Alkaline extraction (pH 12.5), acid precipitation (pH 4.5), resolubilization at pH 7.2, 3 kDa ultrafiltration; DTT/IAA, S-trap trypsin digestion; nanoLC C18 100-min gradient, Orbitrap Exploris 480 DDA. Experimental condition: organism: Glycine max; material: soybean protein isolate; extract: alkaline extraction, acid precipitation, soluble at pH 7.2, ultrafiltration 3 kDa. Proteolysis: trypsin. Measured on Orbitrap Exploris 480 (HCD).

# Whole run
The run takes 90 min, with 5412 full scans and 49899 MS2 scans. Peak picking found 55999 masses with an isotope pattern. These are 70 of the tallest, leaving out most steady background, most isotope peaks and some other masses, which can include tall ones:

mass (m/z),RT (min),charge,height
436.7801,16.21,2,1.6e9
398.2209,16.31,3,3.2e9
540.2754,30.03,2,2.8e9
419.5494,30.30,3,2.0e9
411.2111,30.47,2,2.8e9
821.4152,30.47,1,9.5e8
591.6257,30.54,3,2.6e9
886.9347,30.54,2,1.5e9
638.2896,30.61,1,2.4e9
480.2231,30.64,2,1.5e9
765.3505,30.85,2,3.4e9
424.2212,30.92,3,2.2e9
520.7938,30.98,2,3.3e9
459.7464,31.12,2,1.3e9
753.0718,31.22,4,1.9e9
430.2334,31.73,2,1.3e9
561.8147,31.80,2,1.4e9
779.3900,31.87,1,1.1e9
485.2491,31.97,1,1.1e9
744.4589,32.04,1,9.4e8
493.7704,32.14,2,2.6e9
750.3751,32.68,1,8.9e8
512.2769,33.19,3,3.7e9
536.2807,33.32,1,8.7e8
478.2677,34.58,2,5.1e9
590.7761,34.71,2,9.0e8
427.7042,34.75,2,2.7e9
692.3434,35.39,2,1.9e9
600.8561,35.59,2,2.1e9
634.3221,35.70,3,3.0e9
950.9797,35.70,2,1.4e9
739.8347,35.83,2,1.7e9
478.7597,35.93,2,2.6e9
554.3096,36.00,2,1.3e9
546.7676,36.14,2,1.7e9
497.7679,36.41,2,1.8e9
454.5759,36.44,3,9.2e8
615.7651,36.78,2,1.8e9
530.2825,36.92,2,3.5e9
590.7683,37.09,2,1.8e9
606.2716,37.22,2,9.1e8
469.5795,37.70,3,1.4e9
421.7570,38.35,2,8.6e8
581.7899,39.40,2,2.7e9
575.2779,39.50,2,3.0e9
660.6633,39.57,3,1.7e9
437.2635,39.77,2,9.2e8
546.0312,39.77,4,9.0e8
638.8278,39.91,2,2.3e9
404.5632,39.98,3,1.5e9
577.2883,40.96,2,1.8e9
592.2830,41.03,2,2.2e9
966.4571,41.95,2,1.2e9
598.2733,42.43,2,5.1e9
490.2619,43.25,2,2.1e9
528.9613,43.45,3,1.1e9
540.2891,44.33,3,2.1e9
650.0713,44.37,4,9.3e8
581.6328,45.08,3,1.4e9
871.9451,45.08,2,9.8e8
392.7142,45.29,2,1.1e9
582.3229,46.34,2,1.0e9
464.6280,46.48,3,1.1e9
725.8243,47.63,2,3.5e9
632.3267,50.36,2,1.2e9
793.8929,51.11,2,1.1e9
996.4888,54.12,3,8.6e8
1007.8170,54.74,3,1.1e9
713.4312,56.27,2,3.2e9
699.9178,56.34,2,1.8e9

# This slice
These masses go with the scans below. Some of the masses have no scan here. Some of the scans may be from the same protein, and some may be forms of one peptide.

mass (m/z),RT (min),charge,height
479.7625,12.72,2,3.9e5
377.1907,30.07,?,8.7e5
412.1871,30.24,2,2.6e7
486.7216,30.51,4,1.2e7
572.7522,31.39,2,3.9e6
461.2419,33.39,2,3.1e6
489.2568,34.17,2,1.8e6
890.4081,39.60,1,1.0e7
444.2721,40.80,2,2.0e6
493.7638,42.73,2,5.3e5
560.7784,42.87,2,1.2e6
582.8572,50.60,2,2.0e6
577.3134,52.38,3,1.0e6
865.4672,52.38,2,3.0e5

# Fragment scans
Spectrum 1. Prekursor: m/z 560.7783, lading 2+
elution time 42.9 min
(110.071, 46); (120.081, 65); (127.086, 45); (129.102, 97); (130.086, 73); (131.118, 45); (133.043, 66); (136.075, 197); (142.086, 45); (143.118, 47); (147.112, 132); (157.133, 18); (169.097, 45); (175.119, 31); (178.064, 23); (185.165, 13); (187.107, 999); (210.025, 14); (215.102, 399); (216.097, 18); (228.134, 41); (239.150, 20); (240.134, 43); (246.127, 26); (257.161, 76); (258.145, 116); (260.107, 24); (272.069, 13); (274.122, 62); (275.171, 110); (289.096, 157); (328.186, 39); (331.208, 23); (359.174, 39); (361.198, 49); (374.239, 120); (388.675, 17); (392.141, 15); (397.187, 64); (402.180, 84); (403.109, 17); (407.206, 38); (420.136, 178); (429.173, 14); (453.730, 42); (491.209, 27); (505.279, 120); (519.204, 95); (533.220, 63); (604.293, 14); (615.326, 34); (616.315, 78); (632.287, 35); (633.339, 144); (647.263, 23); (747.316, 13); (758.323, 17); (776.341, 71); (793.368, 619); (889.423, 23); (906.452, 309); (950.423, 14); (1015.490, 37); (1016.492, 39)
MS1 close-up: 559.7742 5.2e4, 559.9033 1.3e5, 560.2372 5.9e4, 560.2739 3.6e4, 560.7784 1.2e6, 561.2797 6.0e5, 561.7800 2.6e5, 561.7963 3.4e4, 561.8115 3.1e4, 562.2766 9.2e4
Best match: DVIC(+57.02)QMVQK - very high, 99%
Annotation: [(187.107, "a2"), (793.368, "y6"), (215.102, "b2"), (906.452, "y7"), (420.136, "internal-C(+57.02)QM"), (289.096, "internal-C(+57.02)Q"), (633.339, "y5"), (147.112, "y1"), (505.279, "y4"), (374.239, "y3"), (258.145, "y2-NH3"), (275.171, "y2"), (129.102, "y1-H2O"), (519.204, "internal-C(+57.02)QMV"), (402.180, "internal-IC(+57.02)Q"), (616.315, "y5-NH3"), (257.161, "y2-H2O"), (130.086, "y1-NH3"), (776.341, "y6-NH3"), (133.043, "imm(C(cam))"), (397.187, "y6++"), (533.220, "internal-IC(+57.02)QM"), (274.122, "internal-IC(+57.02)"), (453.730, "y7++"), (228.134, "internal-VQ"), (328.186, "b3"), (359.174, "internal-QMV"), (246.127, "internal-IC(+57.02)-CO"), (260.107, "internal-QM"), (889.423, "y7-NH3"), (388.675, "y6-NH3++"), (747.316, "b6")]

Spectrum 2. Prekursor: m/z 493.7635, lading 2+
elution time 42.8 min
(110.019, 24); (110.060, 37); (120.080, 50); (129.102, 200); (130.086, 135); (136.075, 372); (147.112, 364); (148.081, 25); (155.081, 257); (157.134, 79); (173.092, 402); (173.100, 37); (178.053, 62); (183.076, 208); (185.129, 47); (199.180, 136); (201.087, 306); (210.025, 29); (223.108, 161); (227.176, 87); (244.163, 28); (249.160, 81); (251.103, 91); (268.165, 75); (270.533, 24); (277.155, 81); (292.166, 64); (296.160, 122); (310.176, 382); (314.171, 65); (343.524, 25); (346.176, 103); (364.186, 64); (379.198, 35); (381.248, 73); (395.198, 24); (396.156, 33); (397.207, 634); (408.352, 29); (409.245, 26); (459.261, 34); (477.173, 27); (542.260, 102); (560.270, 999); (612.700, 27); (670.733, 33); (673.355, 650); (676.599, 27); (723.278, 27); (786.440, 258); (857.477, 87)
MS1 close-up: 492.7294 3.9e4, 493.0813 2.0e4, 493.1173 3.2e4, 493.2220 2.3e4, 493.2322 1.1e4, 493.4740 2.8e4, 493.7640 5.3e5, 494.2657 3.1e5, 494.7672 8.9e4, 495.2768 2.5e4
Best match: EALLYSYK - very high, 99%
Annotation: [(560.270, "y4"), (673.355, "y5"), (397.207, "y3"), (173.092, "a2"), (310.176, "y2"), (136.075, "imm(Y)"), (147.112, "y1"), (201.087, "b2"), (786.440, "y6"), (183.076, "b2-H2O"), (129.102, "y1-H2O"), (223.108, "internal-YS-CO"), (199.180, "internal-LL-CO"), (130.086, "y1-NH3"), (296.160, "b3-H2O"), (346.176, "internal-LYS-H2O"), (542.260, "y4-H2O"), (251.103, "internal-YS"), (857.477, "y7"), (227.176, "internal-LL"), (249.160, "internal-LY-CO"), (277.155, "internal-LY"), (157.134, "internal-AL-CO"), (314.171, "b3"), (292.166, "y2-H2O"), (364.186, "internal-LYS"), (185.129, "internal-AL"), (379.198, "y3-H2O"), (409.245, "b4-H2O")]

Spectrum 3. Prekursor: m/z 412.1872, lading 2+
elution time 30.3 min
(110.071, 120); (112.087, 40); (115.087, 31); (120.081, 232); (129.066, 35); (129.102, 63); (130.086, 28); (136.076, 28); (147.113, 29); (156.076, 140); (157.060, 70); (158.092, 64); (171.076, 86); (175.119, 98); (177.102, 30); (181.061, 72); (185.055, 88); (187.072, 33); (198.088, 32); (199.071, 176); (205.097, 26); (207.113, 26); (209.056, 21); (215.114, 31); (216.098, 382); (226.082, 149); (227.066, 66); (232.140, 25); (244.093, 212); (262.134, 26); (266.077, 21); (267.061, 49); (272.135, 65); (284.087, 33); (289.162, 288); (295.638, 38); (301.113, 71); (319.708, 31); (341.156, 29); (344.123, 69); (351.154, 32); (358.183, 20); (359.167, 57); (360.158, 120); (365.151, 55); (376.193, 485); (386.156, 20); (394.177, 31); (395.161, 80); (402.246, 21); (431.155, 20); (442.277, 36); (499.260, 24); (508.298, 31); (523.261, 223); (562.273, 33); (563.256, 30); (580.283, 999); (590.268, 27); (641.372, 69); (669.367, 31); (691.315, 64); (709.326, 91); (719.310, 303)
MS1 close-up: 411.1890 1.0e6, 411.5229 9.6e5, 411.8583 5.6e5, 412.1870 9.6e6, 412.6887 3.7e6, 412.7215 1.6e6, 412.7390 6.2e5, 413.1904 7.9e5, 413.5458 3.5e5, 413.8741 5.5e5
Best match: NEGFSGGR - very high, 99%
Annotation: [(580.283, "y6"), (376.193, "y4"), (216.098, "a2"), (289.162, "y3"), (120.081, "imm(F)"), (523.261, "y5"), (244.093, "b2"), (226.082, "b2-H2O"), (175.119, "y1"), (709.326, "y7"), (301.113, "b3"), (227.066, "b2-NH3"), (272.135, "y3-NH3"), (158.092, "y1-NH3"), (691.315, "y7-H2O"), (359.167, "y4-NH3"), (112.087, "imm(R-NH3)"), (284.087, "b3-NH3"), (562.273, "y6-H2O"), (187.072, "internal-EG"), (215.114, "y2-NH3"), (177.102, "internal-GF-CO"), (563.256, "y6-NH3"), (205.097, "internal-GF"), (262.134, "y5++"), (232.140, "y2"), (431.155, "b4-NH3"), (358.183, "y4-H2O")]

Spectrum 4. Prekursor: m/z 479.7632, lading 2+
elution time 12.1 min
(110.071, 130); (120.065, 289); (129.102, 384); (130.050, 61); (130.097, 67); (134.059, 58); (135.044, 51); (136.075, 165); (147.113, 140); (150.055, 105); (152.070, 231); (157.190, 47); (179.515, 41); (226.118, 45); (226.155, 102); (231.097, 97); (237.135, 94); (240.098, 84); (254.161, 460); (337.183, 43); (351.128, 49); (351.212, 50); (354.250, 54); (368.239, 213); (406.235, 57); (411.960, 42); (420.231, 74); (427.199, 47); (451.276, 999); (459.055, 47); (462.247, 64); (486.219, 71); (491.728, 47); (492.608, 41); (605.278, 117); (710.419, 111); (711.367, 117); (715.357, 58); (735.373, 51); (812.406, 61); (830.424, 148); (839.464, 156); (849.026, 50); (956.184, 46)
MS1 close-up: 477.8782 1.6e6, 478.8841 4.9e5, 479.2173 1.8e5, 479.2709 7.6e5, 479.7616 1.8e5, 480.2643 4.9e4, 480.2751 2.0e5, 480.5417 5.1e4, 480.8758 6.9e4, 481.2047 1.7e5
Best match: KPKPTTGET - very high, 98%
Annotation: [(120.065, "y1"), (839.464, "b8"), (830.424, "y8"), (605.278, "y6"), (710.419, "b7"), (226.155, "b2"), (231.097, "y2-H2O"), (420.231, "b8++"), (486.219, "internal-PTTGE"), (812.406, "y8-H2O"), (715.357, "y7-H2O"), (354.250, "b3")]

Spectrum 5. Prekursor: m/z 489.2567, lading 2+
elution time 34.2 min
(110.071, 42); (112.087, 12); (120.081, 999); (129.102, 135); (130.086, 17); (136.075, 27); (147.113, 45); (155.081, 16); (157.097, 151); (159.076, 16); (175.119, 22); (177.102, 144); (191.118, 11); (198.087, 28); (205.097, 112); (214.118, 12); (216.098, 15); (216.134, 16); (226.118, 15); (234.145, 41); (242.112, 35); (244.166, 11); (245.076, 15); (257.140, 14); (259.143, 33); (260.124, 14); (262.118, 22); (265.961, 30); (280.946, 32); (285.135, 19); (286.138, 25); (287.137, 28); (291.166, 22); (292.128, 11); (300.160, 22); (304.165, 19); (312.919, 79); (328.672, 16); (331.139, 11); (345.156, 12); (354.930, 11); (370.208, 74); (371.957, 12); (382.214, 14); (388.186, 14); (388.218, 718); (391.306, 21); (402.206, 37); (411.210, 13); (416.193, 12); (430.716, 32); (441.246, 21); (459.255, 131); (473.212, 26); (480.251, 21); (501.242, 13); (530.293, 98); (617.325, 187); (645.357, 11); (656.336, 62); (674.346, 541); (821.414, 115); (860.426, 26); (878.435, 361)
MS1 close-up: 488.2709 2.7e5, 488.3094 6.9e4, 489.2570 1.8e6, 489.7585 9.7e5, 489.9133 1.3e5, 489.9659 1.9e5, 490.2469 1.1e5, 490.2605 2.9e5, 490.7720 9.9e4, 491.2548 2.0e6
Best match: VGFGSAAPGSK - very high, 99%
Annotation: [(120.081, "imm(F)"), (388.218, "y4"), (674.346, "y8"), (878.435, "y10"), (617.325, "y7"), (157.097, "b2"), (177.102, "internal-GF-CO"), (129.102, "a2"), (459.255, "y5"), (821.414, "y9"), (205.097, "internal-GF"), (530.293, "y6"), (370.208, "y4-H2O"), (656.336, "y8-H2O"), (147.113, "y1"), (234.145, "y2"), (402.206, "y9-H2O++"), (242.112, "internal-PGS"), (430.716, "y10-H2O++"), (198.087, "internal-GSA-H2O"), (860.426, "y10-H2O"), (291.166, "y3"), (300.160, "y7-H2O++"), (262.118, "internal-GFG"), (441.246, "y5-H2O"), (480.251, "p-H2O++"), (304.165, "b3"), (130.086, "y1-NH3"), (155.081, "internal-PG"), (216.134, "y2-H2O"), (328.672, "y8-H2O++"), (159.076, "internal-SA"), (216.098, "internal-GSA"), (226.118, "internal-APG"), (257.140, "y6-NH3++"), (411.210, "y9++"), (501.242, "b6-H2O"), (292.128, "internal-FGS")]

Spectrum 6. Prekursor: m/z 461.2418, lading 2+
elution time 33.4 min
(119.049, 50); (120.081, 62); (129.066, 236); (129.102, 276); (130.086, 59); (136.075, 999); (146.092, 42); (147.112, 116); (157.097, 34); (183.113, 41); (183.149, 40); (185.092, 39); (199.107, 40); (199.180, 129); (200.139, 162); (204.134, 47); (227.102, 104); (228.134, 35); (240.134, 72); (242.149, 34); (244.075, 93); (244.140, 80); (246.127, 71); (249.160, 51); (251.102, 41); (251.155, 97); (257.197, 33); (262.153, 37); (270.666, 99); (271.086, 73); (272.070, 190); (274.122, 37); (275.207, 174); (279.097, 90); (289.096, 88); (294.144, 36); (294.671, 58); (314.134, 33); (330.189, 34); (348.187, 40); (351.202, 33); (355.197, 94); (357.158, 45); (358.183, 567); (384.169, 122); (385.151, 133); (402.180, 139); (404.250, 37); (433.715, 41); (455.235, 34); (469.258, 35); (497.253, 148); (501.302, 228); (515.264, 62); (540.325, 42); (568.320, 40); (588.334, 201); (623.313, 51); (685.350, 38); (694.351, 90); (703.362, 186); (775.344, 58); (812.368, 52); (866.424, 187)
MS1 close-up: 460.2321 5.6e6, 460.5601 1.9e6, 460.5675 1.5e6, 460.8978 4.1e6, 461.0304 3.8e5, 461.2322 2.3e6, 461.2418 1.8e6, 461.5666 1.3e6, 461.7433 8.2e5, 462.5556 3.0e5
Best match: NLAFQNSK - low, 60%
Annotation: [(129.102, "y1-H2O"), (200.139, "a2"), (147.112, "y1"), (694.351, "y6"), (120.081, "imm(F)"), (130.086, "y1-NH3"), (623.313, "y5"), (348.187, "y3"), (228.134, "b2")]

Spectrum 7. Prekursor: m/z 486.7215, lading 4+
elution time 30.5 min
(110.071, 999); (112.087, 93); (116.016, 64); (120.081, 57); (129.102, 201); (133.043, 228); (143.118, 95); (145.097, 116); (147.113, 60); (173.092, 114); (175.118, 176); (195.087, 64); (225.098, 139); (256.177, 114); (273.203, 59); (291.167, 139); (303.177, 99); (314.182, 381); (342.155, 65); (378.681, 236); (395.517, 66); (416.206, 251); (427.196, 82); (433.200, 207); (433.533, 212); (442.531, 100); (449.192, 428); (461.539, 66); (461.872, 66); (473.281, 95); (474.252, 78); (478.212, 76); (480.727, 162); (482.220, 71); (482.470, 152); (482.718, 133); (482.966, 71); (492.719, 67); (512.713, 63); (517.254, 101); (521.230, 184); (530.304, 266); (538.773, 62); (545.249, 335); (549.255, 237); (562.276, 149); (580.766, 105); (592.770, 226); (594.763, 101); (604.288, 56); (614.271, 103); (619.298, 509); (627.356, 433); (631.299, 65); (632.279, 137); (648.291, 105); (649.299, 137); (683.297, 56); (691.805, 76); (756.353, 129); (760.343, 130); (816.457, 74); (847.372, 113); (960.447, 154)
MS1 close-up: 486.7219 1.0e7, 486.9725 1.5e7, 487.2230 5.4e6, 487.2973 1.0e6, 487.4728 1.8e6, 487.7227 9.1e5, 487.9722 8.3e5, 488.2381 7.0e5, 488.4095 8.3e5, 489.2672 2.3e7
Best match: RVC(+57.02)ESQSHGFHGLC(+57.02)NR - very high, 99%
Annotation: [(110.071, "imm(H)"), (619.298, "y5"), (449.192, "y3"), (545.249, "b4"), (416.206, "b3"), (549.255, "y9++"), (378.681, "y6++"), (133.043, "imm(C(cam))"), (592.770, "y10++"), (521.230, "b9++"), (175.118, "y1"), (480.727, "y8++"), (960.447, "y8"), (482.470, "p-NH3++++"), (562.276, "y4"), (225.098, "y3++"), (632.279, "b5"), (482.718, "p-NH3++++ isotope"), (760.343, "b6"), (756.353, "y6"), (256.177, "b2"), (847.372, "b7"), (648.291, "y11-NH3++"), (614.271, "b5-H2O"), (517.254, "a4"), (594.763, "b10++"), (442.531, "b11+++"), (112.087, "imm(R-NH3)"), (691.805, "b12++"), (482.220, "p-H2O++++"), (482.966, "p-NH3++++ 2nd isotope"), (492.719, "b8++"), (461.872, "b12+++ isotope"), (395.517, "y10+++"), (461.539, "b12+++"), (342.155, "internal-HGF"), (195.087, "internal-HG"), (512.713, "b9-NH3++"), (120.081, "b2-NH3++"), (604.288, "a5")]

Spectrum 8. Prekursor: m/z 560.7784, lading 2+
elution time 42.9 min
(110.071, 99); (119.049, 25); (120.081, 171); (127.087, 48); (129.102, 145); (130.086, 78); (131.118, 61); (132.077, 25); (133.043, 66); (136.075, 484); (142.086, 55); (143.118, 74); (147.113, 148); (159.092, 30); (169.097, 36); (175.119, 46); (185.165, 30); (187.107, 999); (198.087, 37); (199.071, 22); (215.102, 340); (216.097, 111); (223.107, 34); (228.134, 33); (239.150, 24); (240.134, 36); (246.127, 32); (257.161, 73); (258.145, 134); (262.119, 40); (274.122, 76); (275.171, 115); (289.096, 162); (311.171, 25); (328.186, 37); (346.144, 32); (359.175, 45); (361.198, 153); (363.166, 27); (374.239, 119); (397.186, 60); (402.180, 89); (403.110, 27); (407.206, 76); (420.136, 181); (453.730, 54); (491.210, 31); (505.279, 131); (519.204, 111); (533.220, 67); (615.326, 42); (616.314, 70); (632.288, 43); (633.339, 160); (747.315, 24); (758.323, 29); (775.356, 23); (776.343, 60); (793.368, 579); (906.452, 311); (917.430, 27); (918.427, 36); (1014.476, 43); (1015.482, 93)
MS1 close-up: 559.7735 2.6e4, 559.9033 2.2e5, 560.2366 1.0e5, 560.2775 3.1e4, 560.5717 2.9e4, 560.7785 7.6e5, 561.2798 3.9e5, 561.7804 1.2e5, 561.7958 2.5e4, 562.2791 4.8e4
Same precursor as scan 1 and at about the same time. The peaks in common include that scan's y2, y3, y4, y5, y6, y6++, y7 and y7++.
Best match: DVIC(+57.02)QMVQK - very high, 99%
Annotation: [(187.107, "a2"), (793.368, "y6"), (215.102, "b2"), (906.452, "y7"), (420.136, "internal-C(+57.02)QM"), (289.096, "internal-C(+57.02)Q"), (633.339, "y5"), (147.113, "y1"), (129.102, "y1-H2O"), (258.145, "y2-NH3"), (505.279, "y4"), (374.239, "y3"), (275.171, "y2"), (519.204, "internal-C(+57.02)QMV"), (402.180, "internal-IC(+57.02)Q"), (130.086, "y1-NH3"), (274.122, "internal-IC(+57.02)"), (257.161, "y2-H2O"), (616.314, "y5-NH3"), (533.220, "internal-IC(+57.02)QM"), (133.043, "imm(C(cam))"), (397.186, "y6++"), (776.343, "y6-NH3"), (453.730, "y7++"), (359.175, "internal-QMV"), (328.186, "b3"), (228.134, "internal-VQ"), (246.127, "internal-IC(+57.02)-CO"), (747.315, "b6")]

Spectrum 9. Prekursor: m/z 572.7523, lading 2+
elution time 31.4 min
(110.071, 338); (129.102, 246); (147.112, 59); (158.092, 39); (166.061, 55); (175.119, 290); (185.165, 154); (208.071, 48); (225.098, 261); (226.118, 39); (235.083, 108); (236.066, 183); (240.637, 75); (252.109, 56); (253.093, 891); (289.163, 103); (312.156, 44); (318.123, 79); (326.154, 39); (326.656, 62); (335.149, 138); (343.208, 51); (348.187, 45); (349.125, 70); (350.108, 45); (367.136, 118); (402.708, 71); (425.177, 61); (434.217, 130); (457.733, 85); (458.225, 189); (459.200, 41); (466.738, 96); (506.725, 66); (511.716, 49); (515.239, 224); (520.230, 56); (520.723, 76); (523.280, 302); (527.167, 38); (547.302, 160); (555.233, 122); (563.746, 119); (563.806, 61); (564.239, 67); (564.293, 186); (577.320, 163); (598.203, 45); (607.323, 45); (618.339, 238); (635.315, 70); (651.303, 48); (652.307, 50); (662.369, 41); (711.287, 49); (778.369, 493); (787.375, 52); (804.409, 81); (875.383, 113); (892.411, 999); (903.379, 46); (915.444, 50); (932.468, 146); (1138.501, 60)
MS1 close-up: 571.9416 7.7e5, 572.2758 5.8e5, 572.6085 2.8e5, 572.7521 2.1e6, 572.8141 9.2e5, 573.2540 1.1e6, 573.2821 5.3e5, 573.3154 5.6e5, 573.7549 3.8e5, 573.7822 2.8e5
Best match: DHNC(+57.02)ALVC(+57.02)R - very high, 99%
Annotation: [(892.411, "y7"), (253.093, "b2"), (778.369, "y6"), (110.071, "imm(H)"), (175.119, "y1"), (225.098, "a2"), (618.339, "y5"), (515.239, "y8++"), (547.302, "y4"), (335.149, "y2"), (434.217, "y3"), (563.746, "p-H2O++"), (367.136, "b3"), (875.383, "y7-NH3"), (235.083, "b2-H2O"), (318.123, "y2-NH3"), (349.125, "b3-H2O"), (564.239, "p-NH3++"), (506.725, "y8-NH3++"), (252.109, "internal-HN"), (711.287, "b6"), (350.108, "b3-NH3"), (598.203, "b5"), (459.200, "internal-NC(+57.02)AL"), (158.092, "y1-NH3"), (527.167, "b4")]

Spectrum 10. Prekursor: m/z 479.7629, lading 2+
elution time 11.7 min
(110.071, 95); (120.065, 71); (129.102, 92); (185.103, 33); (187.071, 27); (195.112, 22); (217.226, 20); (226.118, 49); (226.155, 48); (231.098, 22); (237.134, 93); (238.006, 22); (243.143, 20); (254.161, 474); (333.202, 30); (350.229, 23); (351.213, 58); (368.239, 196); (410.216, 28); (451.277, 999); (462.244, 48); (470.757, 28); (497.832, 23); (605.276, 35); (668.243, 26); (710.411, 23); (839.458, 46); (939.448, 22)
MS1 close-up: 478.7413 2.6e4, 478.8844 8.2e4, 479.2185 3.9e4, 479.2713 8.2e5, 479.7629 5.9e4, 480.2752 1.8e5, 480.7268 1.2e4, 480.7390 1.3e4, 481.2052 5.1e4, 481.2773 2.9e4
The same precursor as scan 4 and at about the same time. Recurring here: scan 4's b2, b7, b8, y1 and y6.
Best match: KPKPTTGET - moderate, 80%
Annotation: [(120.065, "y1"), (226.155, "b2"), (839.458, "b8"), (605.276, "y6"), (470.757, "p-H2O++"), (710.411, "b7"), (231.098, "y2-H2O")]

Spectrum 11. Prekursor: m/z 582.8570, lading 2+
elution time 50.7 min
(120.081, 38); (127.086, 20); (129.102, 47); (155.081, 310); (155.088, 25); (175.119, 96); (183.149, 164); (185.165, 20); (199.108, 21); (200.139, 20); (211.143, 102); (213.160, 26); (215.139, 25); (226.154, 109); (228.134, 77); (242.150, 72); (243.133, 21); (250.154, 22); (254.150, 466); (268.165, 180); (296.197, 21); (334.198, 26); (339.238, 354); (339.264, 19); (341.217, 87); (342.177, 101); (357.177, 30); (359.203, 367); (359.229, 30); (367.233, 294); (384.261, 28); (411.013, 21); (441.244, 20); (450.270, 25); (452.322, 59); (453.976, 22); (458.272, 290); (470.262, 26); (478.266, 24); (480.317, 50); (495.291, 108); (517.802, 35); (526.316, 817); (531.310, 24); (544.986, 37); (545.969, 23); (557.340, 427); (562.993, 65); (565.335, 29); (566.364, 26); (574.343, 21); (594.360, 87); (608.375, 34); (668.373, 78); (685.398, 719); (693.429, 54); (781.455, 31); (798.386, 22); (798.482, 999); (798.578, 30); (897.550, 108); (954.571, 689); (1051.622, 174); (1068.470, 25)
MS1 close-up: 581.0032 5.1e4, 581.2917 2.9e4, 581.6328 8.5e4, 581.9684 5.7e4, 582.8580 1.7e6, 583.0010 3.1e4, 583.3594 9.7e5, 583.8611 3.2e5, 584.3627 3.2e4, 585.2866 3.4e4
Best match: LPGVLQVVPSR - very high, 99%
Annotation: [(798.482, "y7"), (526.316, "y10++"), (685.398, "y6"), (954.571, "y9"), (254.150, "internal-PGV"), (557.340, "y5"), (359.203, "y3"), (339.238, "a4"), (155.081, "internal-PG"), (367.233, "b4"), (458.272, "y4"), (268.165, "b3"), (1051.622, "y10"), (183.149, "a2"), (495.291, "internal-PGVLQ"), (897.550, "y8"), (211.143, "b2"), (342.177, "y3-NH3"), (175.119, "y1"), (341.217, "internal-VLQ"), (594.360, "internal-PGVLQV"), (668.373, "y6-NH3"), (228.134, "internal-QV"), (242.150, "internal-LQ"), (452.322, "a5"), (480.317, "b5"), (517.802, "y10-NH3++"), (608.375, "b6"), (781.455, "y7-NH3"), (213.160, "internal-VL"), (334.198, "y6-H2O++"), (250.154, "b3-H2O"), (574.343, "p-NH3++"), (296.197, "internal-VVP"), (185.165, "internal-VL-CO"), (441.244, "y4-NH3"), (200.139, "internal-QV-CO"), (127.086, "internal-PG-CO")]

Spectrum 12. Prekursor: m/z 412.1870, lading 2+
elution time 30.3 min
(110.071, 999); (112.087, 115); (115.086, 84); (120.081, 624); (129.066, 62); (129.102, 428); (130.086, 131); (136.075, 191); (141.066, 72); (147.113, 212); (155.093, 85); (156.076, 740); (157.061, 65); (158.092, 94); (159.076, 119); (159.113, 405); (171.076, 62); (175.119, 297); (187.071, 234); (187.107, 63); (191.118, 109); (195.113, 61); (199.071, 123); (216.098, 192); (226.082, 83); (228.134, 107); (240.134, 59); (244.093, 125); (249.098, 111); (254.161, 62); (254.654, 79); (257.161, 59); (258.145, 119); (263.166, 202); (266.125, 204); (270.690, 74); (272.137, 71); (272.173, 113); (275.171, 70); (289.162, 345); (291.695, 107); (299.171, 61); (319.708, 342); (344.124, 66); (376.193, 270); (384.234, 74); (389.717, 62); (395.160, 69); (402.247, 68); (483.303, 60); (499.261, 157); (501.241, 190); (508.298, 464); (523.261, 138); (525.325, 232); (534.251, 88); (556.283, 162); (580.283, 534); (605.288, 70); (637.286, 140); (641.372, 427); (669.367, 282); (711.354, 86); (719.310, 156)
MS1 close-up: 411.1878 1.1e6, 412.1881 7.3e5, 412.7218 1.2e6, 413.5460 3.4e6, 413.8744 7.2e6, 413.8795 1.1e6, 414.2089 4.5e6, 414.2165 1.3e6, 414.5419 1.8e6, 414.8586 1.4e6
Same precursor as scan 3 and at about the same time. Recurring here: scan 3's b2, y1, y3, y4, y5 and y6.
Best match: NEGFSGGR - very high, 99%
Annotation: [(120.081, "imm(F)"), (580.283, "y6"), (289.162, "y3"), (175.119, "y1"), (376.193, "y4"), (216.098, "a2"), (523.261, "y5"), (244.093, "b2"), (112.087, "imm(R-NH3)"), (158.092, "y1-NH3"), (226.082, "b2-H2O"), (272.137, "y3-NH3")]

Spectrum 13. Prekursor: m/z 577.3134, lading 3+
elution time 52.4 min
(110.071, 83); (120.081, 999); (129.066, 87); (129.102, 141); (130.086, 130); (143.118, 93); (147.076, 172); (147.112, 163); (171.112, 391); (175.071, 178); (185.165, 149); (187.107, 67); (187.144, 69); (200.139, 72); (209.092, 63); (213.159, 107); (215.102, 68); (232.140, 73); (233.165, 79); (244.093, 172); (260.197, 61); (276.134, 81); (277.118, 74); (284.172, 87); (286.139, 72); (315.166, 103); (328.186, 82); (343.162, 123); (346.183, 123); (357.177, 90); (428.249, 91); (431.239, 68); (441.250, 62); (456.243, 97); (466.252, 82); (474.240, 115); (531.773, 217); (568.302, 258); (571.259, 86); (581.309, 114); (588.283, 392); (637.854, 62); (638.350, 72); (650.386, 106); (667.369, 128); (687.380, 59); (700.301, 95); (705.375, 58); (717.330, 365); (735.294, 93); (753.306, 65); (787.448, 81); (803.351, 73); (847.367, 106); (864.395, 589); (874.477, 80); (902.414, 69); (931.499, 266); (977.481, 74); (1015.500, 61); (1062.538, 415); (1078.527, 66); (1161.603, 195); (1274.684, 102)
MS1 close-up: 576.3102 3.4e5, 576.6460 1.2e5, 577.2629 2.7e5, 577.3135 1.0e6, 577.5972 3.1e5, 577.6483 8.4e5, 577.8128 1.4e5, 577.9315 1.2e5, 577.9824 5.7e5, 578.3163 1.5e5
Best match: LGADVLVMGSHGYGLIK - very high, 99%
Annotation: [(1062.538, "y10"), (171.112, "b2"), (931.499, "y9"), (531.773, "y10++"), (1161.603, "y11"), (244.093, "internal-GAD"), (147.112, "y1"), (129.102, "y1-H2O"), (130.086, "y1-NH3"), (343.162, "internal-GADV"), (581.309, "y11++"), (650.386, "y6"), (1274.684, "y12"), (456.243, "b5"), (143.118, "a2"), (428.249, "a5"), (357.177, "b4"), (110.071, "imm(H)"), (466.252, "y9++"), (328.186, "internal-DVL"), (787.448, "y7"), (874.477, "y8"), (286.139, "internal-ADV"), (638.350, "y12++ isotope"), (187.144, "y3++"), (637.854, "y12++"), (260.197, "y2"), (687.380, "y13++")]

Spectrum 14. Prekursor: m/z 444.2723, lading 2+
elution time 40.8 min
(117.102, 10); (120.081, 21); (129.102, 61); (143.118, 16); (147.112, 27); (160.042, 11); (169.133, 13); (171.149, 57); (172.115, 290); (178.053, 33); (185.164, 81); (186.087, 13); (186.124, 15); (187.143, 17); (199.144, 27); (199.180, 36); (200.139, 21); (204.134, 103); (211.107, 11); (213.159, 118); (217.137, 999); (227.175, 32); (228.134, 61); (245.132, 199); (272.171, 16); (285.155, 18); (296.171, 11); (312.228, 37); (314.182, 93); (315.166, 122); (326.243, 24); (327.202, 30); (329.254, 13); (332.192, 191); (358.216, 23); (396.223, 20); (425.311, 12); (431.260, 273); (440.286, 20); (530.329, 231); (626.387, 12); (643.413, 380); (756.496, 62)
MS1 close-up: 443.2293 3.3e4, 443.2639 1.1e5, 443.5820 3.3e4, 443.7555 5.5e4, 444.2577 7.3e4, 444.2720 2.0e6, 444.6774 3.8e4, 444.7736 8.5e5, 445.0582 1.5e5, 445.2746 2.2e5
Best match: MLIVNLGK - high, 95%
Annotation: [(217.137, "a2"), (643.413, "y6"), (431.260, "y4"), (530.329, "y5"), (245.132, "b2"), (213.159, "internal-IV"), (204.134, "y2"), (185.164, "internal-IV-CO"), (756.496, "y7"), (228.134, "internal-NL"), (129.102, "y1-H2O"), (199.180, "internal-LI-CO"), (227.175, "internal-LI"), (327.202, "internal-IVN"), (147.112, "y1"), (326.243, "internal-LIV"), (358.216, "b3"), (200.139, "internal-NL-CO"), (440.286, "internal-LIVN"), (285.155, "internal-NLG"), (186.124, "y2-H2O"), (626.387, "y6-NH3")]

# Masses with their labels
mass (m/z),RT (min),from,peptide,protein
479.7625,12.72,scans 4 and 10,KPKPTTGET,UspA domain-containing protein (C6SVT0)
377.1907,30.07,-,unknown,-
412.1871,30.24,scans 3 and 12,NEGFSGGR,Defensin-like protein (Q07502)
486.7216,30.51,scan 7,RVC(+57.02)ESQSHGFHGLC(+57.02)NR,Defensin-like protein (Q07502)
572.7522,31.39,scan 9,DHNC(+57.02)ALVC(+57.02)R,Defensin-like protein (Q07502)
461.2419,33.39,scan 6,NLAFQNSK (uncertain),"UspA domain-containing protein (C6SVT0), if the peptide is right"
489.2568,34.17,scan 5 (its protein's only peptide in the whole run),VGFGSAAPGSK,FAS1 domain-containing protein (I1L6T4) (rests on one peptide)
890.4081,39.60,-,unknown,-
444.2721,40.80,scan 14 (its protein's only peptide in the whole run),MLIVNLGK,F-box domain-containing protein (A0A0R0IGV7) (rests on one peptide)
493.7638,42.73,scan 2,EALLYSYK,Inhibitor I9 domain-containing protein (I1JFL5)
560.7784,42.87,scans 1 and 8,DVIC(+57.02)QMVQK,UspA domain-containing protein (C6SVT0)
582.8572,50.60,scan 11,LPGVLQVVPSR,Inhibitor I9 domain-containing protein (I1JFL5)
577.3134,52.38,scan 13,LGADVLVMGSHGYGLIK,UspA domain-containing protein (C6SVT0)
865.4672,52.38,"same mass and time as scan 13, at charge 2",LGADVLVMGSHGYGLIK,UspA domain-containing protein (C6SVT0)

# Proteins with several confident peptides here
- Scans 1, 4, 8 and 13: 3 peptides of UspA domain-containing protein (LOC100305594, C6SVT0). These scans cover residues 105-130 and 154-162 of its 162 residues. Scans 6 and 10 may belong here too.
- Scans 2 and 11: 2 peptides of Inhibitor I9 domain-containing protein (LOC100777195, I1JFL5). These scans cover residues 87-94 and 115-125 of its 136 residues.
- Scans 3, 7, 9 and 12: 3 peptides of Defensin-like protein (Q07502). These scans cover residues 29-61 of its 74 residues.